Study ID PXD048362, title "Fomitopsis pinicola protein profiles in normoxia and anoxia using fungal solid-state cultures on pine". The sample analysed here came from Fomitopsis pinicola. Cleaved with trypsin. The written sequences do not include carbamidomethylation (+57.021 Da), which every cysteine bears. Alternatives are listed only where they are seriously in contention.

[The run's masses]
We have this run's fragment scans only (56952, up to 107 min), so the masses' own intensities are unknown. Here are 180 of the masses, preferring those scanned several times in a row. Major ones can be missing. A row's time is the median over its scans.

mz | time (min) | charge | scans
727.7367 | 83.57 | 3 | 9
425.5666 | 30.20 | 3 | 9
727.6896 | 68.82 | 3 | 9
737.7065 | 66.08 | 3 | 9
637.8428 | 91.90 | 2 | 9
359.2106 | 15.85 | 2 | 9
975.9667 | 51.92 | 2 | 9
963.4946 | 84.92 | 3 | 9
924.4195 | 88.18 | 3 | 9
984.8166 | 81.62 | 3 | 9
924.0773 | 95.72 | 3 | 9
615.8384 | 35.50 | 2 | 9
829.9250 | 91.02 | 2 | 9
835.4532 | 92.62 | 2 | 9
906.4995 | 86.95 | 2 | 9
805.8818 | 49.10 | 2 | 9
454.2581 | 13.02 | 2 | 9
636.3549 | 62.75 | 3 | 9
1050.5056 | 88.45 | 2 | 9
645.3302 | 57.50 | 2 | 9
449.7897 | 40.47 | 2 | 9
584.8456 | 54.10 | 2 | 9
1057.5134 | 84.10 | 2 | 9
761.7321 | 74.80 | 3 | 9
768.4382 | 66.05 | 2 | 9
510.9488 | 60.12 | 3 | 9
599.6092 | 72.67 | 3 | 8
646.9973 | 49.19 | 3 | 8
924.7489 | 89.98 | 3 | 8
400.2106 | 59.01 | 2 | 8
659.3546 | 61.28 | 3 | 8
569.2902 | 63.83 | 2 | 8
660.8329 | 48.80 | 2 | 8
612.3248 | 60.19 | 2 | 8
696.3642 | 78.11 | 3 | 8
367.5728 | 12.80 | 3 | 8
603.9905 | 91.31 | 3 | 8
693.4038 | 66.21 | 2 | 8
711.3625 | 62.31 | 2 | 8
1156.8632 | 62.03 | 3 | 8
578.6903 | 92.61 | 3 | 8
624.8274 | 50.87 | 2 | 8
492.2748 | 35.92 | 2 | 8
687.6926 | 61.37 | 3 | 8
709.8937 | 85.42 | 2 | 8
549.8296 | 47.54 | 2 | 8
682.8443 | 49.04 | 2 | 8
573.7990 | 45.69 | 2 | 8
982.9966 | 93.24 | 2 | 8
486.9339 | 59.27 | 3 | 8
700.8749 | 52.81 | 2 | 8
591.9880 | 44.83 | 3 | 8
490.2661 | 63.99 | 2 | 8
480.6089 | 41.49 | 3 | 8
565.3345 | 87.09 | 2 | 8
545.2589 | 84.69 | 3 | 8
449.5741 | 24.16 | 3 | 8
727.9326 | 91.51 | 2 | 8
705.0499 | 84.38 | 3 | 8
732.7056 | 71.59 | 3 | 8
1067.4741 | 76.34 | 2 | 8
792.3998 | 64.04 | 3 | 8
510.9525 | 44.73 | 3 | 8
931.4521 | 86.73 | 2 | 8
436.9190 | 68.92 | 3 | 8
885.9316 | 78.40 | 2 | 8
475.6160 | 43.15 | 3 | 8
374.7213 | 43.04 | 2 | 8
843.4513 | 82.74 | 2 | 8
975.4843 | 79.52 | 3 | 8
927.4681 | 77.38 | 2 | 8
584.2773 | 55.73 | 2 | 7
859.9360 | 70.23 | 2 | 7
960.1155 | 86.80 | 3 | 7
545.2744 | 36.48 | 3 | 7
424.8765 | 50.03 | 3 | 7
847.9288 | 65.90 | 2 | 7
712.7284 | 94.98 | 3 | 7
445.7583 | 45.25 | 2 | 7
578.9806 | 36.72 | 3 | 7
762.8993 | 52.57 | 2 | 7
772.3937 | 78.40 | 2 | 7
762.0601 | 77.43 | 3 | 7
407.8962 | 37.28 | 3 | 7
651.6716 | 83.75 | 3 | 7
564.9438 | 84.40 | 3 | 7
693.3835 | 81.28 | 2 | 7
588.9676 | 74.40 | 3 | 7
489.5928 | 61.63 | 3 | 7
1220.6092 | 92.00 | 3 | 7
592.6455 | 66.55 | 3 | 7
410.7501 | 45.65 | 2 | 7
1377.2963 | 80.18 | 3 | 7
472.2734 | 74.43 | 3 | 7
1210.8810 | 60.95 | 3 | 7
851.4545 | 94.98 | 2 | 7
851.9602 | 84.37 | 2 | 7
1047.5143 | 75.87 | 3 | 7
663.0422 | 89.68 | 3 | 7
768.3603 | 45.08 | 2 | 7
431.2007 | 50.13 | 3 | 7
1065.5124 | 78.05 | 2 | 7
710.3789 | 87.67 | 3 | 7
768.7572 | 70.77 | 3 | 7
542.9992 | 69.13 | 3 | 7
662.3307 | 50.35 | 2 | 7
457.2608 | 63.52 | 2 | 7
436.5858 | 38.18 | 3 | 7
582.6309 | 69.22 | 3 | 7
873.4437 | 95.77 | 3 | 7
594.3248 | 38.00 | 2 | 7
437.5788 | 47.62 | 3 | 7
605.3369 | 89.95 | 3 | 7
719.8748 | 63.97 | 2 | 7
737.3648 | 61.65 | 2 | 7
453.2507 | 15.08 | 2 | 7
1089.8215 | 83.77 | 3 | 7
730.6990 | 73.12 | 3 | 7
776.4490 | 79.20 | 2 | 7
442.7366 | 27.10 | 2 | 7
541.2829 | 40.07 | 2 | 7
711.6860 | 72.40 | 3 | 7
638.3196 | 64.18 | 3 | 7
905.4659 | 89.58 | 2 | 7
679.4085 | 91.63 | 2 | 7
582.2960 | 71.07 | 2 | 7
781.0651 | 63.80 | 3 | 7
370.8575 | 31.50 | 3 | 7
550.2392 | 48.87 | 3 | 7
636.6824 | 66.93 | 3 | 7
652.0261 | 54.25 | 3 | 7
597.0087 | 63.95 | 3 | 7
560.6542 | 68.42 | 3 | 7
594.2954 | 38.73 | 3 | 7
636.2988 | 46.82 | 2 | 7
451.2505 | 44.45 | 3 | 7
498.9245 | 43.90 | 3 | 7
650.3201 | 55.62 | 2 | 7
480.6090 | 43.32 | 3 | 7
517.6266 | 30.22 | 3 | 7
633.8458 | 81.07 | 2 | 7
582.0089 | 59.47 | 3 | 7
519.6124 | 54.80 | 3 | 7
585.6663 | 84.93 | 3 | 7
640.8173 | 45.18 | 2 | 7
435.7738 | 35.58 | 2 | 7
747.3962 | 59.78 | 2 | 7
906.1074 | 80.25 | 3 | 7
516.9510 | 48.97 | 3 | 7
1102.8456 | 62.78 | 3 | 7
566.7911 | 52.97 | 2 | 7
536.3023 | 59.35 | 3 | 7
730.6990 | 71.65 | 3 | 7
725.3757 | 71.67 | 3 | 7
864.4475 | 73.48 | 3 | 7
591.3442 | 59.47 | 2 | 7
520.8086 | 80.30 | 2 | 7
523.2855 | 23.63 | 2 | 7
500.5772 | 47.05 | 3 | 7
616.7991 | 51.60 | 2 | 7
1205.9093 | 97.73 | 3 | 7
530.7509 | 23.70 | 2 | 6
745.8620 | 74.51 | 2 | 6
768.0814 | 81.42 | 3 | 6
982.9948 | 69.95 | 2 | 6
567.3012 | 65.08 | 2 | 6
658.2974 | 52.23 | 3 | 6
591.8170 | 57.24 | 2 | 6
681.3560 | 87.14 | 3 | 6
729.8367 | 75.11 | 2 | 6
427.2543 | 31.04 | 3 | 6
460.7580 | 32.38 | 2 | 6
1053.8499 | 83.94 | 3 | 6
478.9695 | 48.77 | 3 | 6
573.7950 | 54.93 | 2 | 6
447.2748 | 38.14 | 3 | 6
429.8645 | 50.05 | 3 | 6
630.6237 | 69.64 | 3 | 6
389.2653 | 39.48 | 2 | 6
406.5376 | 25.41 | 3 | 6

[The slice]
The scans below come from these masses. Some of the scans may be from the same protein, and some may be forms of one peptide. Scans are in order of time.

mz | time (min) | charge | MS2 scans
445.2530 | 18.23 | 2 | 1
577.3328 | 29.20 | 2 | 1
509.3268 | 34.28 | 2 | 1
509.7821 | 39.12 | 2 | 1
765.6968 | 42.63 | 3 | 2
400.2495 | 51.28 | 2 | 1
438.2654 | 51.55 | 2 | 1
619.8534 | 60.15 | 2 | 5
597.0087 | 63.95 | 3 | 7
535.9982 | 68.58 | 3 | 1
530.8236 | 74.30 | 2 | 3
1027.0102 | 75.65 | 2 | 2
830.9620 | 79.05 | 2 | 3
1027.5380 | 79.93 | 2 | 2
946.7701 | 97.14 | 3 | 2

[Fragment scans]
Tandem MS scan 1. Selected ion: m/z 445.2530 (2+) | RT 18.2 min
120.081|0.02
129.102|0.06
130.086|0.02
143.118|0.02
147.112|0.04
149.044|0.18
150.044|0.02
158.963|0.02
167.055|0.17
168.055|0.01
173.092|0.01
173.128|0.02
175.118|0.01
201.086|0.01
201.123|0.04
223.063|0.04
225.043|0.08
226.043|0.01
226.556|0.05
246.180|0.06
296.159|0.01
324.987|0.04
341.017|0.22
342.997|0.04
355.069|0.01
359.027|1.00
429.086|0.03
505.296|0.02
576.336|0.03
ID: EALAASTVK [90%]
Source protein: Phospholipid/glycerol acyltransferase domain-containing protein (FOMPIDRAFT_1154639, S8EPE5, Fomitopsis schrenkii)
Peak annotations:
| m/z | ion |
|---|---|
| 129.102 | y1-H2O+ |
| 130.086 | y1-NH3+ |
| 147.112 | y1+ |
| 173.092 | a2+ |
| 201.086 | b2+ |
| 246.180 | y2+ |
| 296.159 | b3-H2O+ |
| 505.296 | y5+ |
| 576.336 | y6+ |

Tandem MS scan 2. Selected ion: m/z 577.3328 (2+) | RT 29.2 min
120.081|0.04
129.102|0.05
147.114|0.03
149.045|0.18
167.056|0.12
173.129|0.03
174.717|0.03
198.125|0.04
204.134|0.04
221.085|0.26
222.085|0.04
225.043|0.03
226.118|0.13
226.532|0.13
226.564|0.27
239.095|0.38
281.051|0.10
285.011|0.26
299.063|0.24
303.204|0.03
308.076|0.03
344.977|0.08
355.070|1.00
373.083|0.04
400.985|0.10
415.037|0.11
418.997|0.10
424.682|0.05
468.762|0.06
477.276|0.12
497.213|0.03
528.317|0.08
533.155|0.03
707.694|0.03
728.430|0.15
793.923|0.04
ID: LSPQTVGPAVGK [90%]
Source protein: MIF4G domain-containing protein (FOMPIDRAFT_1116698, S8FY88, Fomitopsis schrenkii)
Peak annotations:
| m/z | ion |
|---|---|
| 129.102 | y1-H2O+ |
| 147.114 | y1+ |
| 173.129 | a2+ |
| 204.134 | y2+ |
| 303.204 | y3+ |
| 468.762 | y10-NH3++ |
| 477.276 | y10++ |
| 528.317 | y6+ |
| 728.430 | y8+ |

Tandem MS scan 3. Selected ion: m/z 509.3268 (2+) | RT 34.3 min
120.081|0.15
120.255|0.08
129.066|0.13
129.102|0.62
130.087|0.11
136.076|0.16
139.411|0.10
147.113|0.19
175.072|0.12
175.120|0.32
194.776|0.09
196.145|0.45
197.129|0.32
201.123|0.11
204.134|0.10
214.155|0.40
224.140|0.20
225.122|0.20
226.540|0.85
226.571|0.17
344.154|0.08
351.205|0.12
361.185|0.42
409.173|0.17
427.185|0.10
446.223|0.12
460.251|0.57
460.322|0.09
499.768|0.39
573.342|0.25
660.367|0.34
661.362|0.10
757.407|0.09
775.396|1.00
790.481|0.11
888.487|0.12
ID: KVQFLIAAK [65%]
Source protein: Phospholipid/glycerol acyltransferase domain-containing protein (FOMPIDRAFT_1154639, S8EPE5, Fomitopsis schrenkii), if the peptide is right
Peak annotations:
| m/z | ion |
|---|---|
| 120.081 | immonium F |
| 129.102 | y1-H2O+ |
| 130.087 | y1-NH3+ |
| 147.113 | y1+ |
| 201.123 | y2-NH3+ |
| 790.481 | y7+ |

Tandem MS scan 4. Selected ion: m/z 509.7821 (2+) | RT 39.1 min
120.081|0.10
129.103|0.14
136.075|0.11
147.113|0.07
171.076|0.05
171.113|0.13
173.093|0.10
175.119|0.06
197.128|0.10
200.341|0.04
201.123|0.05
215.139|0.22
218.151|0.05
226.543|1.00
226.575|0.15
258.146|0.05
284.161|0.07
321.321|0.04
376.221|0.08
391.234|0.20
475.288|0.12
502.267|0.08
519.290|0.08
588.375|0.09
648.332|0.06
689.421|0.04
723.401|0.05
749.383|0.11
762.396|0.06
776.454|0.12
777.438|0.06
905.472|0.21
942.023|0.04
ID: IGVTEQPFK [99%]
Source protein: MIF4G domain-containing protein (FOMPIDRAFT_1116698, S8FY88, Fomitopsis schrenkii)
Peak annotations:
| m/z | ion |
|---|---|
| 120.081 | immonium F |
| 129.103 | y1-H2O+ |
| 147.113 | y1+ |
| 171.113 | b2+ |
| 258.146 | internal GVT |
| 391.234 | y3+ |
| 502.267 | y4-NH3+ |
| 519.290 | y4+ |
| 648.332 | y5+ |
| 749.383 | y6+ |
| 905.472 | y8+ |
Likely also present: ELSTLVSAAK, 2+, precursor 509.79. Ions: y2+ 218.151, y4+ 376.221, y5+ 475.288, y6+ 588.375, y7+ 689.421, y8+ 776.454

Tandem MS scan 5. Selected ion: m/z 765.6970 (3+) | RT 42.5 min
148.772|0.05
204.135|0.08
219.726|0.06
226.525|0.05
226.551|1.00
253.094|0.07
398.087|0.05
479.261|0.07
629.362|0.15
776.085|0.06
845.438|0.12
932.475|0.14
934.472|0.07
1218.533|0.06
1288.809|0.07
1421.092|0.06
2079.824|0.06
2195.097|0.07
ID: LLHDPATDAEDNASTDGSPALGK [90%]
Source protein: MIF4G domain-containing protein (FOMPIDRAFT_1116698, S8FY88, Fomitopsis schrenkii)
Peak annotations:
| m/z | ion |
|---|---|
| 204.135 | y2+ |
| 479.261 | b4+ |
| 629.362 | y7+ |
| 845.438 | y9+ |
| 932.475 | y10+ |
| 934.472 | b9+ |

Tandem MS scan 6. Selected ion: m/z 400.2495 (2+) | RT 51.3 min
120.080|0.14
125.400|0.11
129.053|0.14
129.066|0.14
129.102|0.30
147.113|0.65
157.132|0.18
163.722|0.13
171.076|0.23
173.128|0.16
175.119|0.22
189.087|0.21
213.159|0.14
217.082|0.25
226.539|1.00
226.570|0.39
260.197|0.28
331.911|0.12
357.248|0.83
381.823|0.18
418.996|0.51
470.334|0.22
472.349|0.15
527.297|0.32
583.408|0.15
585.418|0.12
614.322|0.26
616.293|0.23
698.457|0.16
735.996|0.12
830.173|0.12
ID: TDLLPLK [99%]
Source protein: Phospholipid/glycerol acyltransferase domain-containing protein (FOMPIDRAFT_1154639, S8EPE5, Fomitopsis schrenkii)
Peak annotations:
| m/z | ion |
|---|---|
| 129.102 | y1-H2O+ |
| 147.113 | y1+ |
| 189.087 | a2+ |
| 217.082 | b2+ |
| 260.197 | y2+ |
| 357.248 | y3+ |
| 470.334 | y4+ |
| 583.408 | y5+ |

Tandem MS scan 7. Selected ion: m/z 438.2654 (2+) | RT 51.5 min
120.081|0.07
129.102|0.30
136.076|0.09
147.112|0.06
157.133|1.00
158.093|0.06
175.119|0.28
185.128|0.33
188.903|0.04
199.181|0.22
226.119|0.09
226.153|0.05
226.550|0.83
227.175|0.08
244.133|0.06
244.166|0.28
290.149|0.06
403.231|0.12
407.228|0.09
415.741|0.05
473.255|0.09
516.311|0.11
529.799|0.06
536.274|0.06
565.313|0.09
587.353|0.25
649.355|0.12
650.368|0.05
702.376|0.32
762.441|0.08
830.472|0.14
ID: LLLEYPK [99%]
Source protein: MIF4G domain-containing protein (FOMPIDRAFT_1116698, S8FY88, Fomitopsis schrenkii)
Peak annotations:
| m/z | ion |
|---|---|
| 129.102 | y1-H2O+ |
| 136.076 | immonium Y |
| 147.112 | y1+ |
| 199.181 | a2+ |
| 226.153 | y2-H2O+ |
| 227.175 | b2+ |
| 244.166 | y2+ |
| 407.228 | y3+ |
| 536.274 | y4+ |
| 649.355 | y5+ |
| 762.441 | y6+ |
Likely also present: ALAIDKDALLDR, 3+, precursor 438.59. Ions: y1+ 175.119, b2+ 185.128, y3+ 403.231, y4+ 516.311, y5+ 587.353, y6+ 702.376, y7+ 830.472

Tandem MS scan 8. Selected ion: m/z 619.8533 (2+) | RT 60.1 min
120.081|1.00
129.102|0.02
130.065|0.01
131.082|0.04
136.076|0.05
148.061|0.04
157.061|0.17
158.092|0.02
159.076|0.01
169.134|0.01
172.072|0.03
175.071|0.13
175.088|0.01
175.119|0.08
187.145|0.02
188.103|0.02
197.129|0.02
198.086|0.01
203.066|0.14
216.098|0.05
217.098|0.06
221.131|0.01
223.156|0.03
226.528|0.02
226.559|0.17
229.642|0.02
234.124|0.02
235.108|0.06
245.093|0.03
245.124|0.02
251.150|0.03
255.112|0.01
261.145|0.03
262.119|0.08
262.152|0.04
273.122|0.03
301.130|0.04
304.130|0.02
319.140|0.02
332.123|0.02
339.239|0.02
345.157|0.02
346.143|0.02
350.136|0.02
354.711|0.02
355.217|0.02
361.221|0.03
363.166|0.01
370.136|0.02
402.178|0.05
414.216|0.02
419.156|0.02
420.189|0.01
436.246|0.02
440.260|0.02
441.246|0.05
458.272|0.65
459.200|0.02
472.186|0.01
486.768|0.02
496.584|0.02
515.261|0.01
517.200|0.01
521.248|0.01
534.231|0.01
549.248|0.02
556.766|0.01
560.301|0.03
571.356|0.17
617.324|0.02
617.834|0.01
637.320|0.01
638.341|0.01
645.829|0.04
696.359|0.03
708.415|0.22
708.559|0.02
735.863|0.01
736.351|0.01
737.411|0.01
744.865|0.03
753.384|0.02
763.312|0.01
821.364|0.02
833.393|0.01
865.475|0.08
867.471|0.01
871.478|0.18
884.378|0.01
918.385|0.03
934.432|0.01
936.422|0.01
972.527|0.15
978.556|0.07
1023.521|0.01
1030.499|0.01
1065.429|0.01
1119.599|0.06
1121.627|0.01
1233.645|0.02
ID: KPLPDSVQILE [55%]
Source protein: 40S ribosomal protein S3 (DAEQUDRAFT_659328, A0A165UB57, Daedalea quercina), if the peptide is right
Peak annotations:
| m/z | ion |
|---|---|
| 148.061 | y1+ |
| 261.145 | y2+ |
| 339.239 | b3+ |
| 638.341 | b6+ |
| 737.411 | b7+ |
| 865.475 | b8+ |
| 978.556 | b9+ |

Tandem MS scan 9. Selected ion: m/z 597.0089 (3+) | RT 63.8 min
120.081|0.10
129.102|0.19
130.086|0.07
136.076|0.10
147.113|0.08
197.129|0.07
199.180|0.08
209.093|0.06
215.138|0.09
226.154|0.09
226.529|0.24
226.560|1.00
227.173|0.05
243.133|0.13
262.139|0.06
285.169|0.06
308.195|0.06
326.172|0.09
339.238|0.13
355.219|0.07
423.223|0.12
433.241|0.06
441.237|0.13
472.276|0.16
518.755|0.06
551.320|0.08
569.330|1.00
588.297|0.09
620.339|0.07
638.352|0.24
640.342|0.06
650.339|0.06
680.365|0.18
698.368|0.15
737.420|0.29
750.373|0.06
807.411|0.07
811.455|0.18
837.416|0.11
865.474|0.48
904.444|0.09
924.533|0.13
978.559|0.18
ID: KPLPDSVQILEPPLDK [99%]
Source protein: 40S ribosomal protein S3 (DAEQUDRAFT_659328, A0A165UB57, Daedalea quercina)
Peak annotations:
| m/z | ion |
|---|---|
| 129.102 | y1-H2O+ |
| 130.086 | y1-NH3+ |
| 147.113 | y1+ |
| 199.180 | internal IL-CO |
| 215.138 | internal LE-CO |
| 226.154 | b2+ |
| 227.173 | internal IL |
| 243.133 | internal LE |
| 262.139 | y2+ |
| 285.169 | y5++ |
| 308.195 | internal PLP |
| 326.172 | internal LPD |
| 339.238 | b3+ |
| 423.223 | internal PLPD |
| 433.241 | b8++ |
| 472.276 | y4+ |
| 551.320 | b5+ |
| 569.330 | y5+ |
| 620.339 | b6-H2O+ |
| 638.352 | b6+ |
| 680.365 | y6-H2O+ |
| 698.368 | y6+ |
| 737.420 | b7+ |
| 811.455 | y7+ |
| 865.474 | b8+ |
| 924.533 | y8+ |
| 978.559 | b9+ |

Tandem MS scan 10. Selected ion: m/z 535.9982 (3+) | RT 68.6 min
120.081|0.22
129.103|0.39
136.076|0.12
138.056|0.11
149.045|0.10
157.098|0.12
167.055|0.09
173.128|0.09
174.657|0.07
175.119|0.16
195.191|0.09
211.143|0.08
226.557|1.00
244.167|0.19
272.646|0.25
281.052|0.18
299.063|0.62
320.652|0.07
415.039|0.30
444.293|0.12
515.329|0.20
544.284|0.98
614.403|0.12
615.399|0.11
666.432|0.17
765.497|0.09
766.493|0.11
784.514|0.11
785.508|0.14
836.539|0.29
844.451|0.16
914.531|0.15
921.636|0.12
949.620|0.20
ID: SLRPLVVALIPGQSR [90%]
Source protein: Phospholipid/glycerol acyltransferase domain-containing protein (FOMPIDRAFT_1154639, S8EPE5, Fomitopsis schrenkii)
Peak annotations:
| m/z | ion |
|---|---|
| 173.128 | a2+ |
| 175.119 | y1+ |
| 272.646 | y5++ |
| 544.284 | y5+ |
| 666.432 | b6+ |
| 765.497 | b7+ |
| 836.539 | b8+ |
| 949.620 | b9+ |

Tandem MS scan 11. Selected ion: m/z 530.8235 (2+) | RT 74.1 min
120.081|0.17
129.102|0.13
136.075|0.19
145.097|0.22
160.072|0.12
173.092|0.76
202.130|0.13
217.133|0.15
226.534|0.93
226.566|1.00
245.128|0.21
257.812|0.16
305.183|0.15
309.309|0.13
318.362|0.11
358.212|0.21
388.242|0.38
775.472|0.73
ID: TAIPFLIGTK [90%]
Source protein: Small GTPase (DAEQUDRAFT_731618, A0A165M4M7, Daedalea quercina)
Peak annotations:
| m/z | ion |
|---|---|
| 120.081 | immonium F |
| 129.102 | y1-H2O+ |
| 145.097 | a2+ |
| 173.092 | b2+ |
| 217.133 | internal PF-CO |
| 245.128 | internal PF |
| 305.183 | y3+ |
| 358.212 | internal IPF |
| 388.242 | y7++ |
| 775.472 | y7+ |

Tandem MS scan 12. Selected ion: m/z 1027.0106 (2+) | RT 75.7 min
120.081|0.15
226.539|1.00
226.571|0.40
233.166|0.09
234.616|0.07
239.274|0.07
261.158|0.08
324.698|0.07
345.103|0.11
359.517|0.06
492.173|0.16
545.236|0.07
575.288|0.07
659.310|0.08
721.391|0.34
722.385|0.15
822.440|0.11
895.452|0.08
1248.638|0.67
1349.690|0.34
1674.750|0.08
ID: LFDNDVTPDLTTPSGYAVK [90%]
Source protein: MIF4G domain-containing protein (FOMPIDRAFT_1116698, S8FY88, Fomitopsis schrenkii)
Peak annotations:
| m/z | ion |
|---|---|
| 120.081 | immonium F |
| 233.166 | a2+ |
| 261.158 | b2+ |
| 345.103 | internal DND |
| 492.173 | internal FDND |
| 721.391 | y7+ |
| 822.440 | y8+ |
| 1248.638 | y12+ |
| 1349.690 | y13+ |

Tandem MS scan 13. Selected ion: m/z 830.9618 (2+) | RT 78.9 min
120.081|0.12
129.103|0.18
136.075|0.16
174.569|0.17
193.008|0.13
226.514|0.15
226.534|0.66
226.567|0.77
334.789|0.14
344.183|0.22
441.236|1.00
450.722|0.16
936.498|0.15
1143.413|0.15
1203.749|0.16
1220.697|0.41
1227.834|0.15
ID: KPLPDSVQILEPPLD [60%]
Source protein: 40S ribosomal protein S3 (DAEQUDRAFT_659328, A0A165UB57, Daedalea quercina), if the peptide is right
Peak annotations:
| m/z | ion |
|---|---|
| 344.183 | y3+ |
| 441.236 | y4+ |
| 1220.697 | b11+ |

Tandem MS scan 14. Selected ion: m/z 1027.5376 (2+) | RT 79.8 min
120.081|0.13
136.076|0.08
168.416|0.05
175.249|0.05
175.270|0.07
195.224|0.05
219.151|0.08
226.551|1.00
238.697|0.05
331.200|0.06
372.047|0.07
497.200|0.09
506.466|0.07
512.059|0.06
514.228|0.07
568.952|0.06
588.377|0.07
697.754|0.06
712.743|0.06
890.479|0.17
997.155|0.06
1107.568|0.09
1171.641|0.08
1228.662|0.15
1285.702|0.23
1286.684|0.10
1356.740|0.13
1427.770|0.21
ID: AANDAAIAAGGPAIPAITEGFR [90%]
Source protein: MIF4G domain-containing protein (FOMPIDRAFT_1116698, S8FY88, Fomitopsis schrenkii)
Peak annotations:
| m/z | ion |
|---|---|
| 120.081 | immonium F |
| 497.200 | b6-NH3+ |
| 514.228 | b6+ |
| 890.479 | y8+ |
| 1171.641 | y11+ |
| 1228.662 | y12+ |
| 1285.702 | y13+ |
| 1356.740 | y14+ |
| 1427.770 | y15+ |

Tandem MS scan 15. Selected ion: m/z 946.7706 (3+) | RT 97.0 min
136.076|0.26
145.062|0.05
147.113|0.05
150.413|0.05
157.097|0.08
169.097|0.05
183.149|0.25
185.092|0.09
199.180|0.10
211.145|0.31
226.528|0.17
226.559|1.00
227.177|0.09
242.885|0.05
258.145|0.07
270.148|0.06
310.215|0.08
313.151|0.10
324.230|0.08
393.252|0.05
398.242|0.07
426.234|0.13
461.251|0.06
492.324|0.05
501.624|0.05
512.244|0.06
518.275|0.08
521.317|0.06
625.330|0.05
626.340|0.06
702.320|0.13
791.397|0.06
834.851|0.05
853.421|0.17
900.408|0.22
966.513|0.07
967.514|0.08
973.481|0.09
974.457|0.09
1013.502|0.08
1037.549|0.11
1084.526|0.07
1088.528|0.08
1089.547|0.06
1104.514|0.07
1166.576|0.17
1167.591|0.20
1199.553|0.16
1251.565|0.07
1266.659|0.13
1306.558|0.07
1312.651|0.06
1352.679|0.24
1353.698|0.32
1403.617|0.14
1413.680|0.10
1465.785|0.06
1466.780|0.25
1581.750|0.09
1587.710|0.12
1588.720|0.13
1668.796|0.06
ID: GSMSVLSGSRDSSPRTSGGGASFTGDSYK [45%]
Source protein: Uncharacterized protein (DAEQUDRAFT_721579, A0A165TJ74, Daedalea quercina), if the peptide is right
Peak annotations:
| m/z | ion |
|---|---|
| 136.076 | immonium Y |
| 145.062 | b2+ |
| 147.113 | y1+ |
| 512.244 | y4+ |
| 1251.565 | b13+ |
| 1587.710 | y16+ |
| 1588.720 | b16-NH3+ |
Likely also present: SGAPILSVEALSTFGWQK, 2+, precursor 946.00. Ions: b4+ 313.151, b5+ 426.234, y3+ 461.251, y4+ 518.275, y7+ 853.421, y8+ 966.513, y9+ 1037.549

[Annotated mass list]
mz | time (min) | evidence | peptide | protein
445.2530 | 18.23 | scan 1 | EALAASTVK | Phospholipid/glycerol acyltransferase domain-containing protein (S8EPE5)
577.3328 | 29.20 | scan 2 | LSPQTVGPAVGK | MIF4G domain-containing protein (S8FY88)
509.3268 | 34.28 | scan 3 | KVQFLIAAK (uncertain) | Phospholipid/glycerol acyltransferase domain-containing protein (S8EPE5), if the peptide is right
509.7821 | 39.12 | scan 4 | IGVTEQPFK | MIF4G domain-containing protein (S8FY88)
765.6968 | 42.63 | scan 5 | LLHDPATDAEDNASTDGSPALGK | MIF4G domain-containing protein (S8FY88)
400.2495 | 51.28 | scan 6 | TDLLPLK | Phospholipid/glycerol acyltransferase domain-containing protein (S8EPE5)
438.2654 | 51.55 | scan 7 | LLLEYPK | MIF4G domain-containing protein (S8FY88)
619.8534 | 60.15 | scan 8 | KPLPDSVQILE (uncertain) | 40S ribosomal protein S3 (A0A165UB57), if the peptide is right
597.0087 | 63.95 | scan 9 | KPLPDSVQILEPPLDK | 40S ribosomal protein S3 (A0A165UB57)
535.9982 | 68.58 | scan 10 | SLRPLVVALIPGQSR | Phospholipid/glycerol acyltransferase domain-containing protein (S8EPE5)
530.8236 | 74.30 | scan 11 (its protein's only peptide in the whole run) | TAIPFLIGTK | Small GTPase (A0A165M4M7) (rests on one peptide)
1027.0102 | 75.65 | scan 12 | LFDNDVTPDLTTPSGYAVK | MIF4G domain-containing protein (S8FY88)
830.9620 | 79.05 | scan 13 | KPLPDSVQILEPPLD (uncertain) | 40S ribosomal protein S3 (A0A165UB57), if the peptide is right
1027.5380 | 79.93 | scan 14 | AANDAAIAAGGPAIPAITEGFR | MIF4G domain-containing protein (S8FY88)
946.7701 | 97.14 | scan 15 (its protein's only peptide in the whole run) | GSMSVLSGSRDSSPRTSGGGASFTGDSYK (only a guess) | Uncharacterized protein (A0A165TJ74), if the peptide is right (rests on one peptide)

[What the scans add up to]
- Scans 1, 6 and 10: 3 peptides of Phospholipid/glycerol acyltransferase domain-containing protein (FOMPIDRAFT_1154639, S8EPE5, Fomitopsis schrenkii). These scans cover residues 237-243, 452-460 and 535-549 of its 779 residues. Scan 3 may belong here too.
- Scans 2, 4, 5, 7, 12 and 14: 6 peptides of MIF4G domain-containing protein (FOMPIDRAFT_1116698, S8FY88, Fomitopsis schrenkii). These scans cover residues 61-91, 101-123, 329-347, 367-373 and 434-445 of its 890 residues.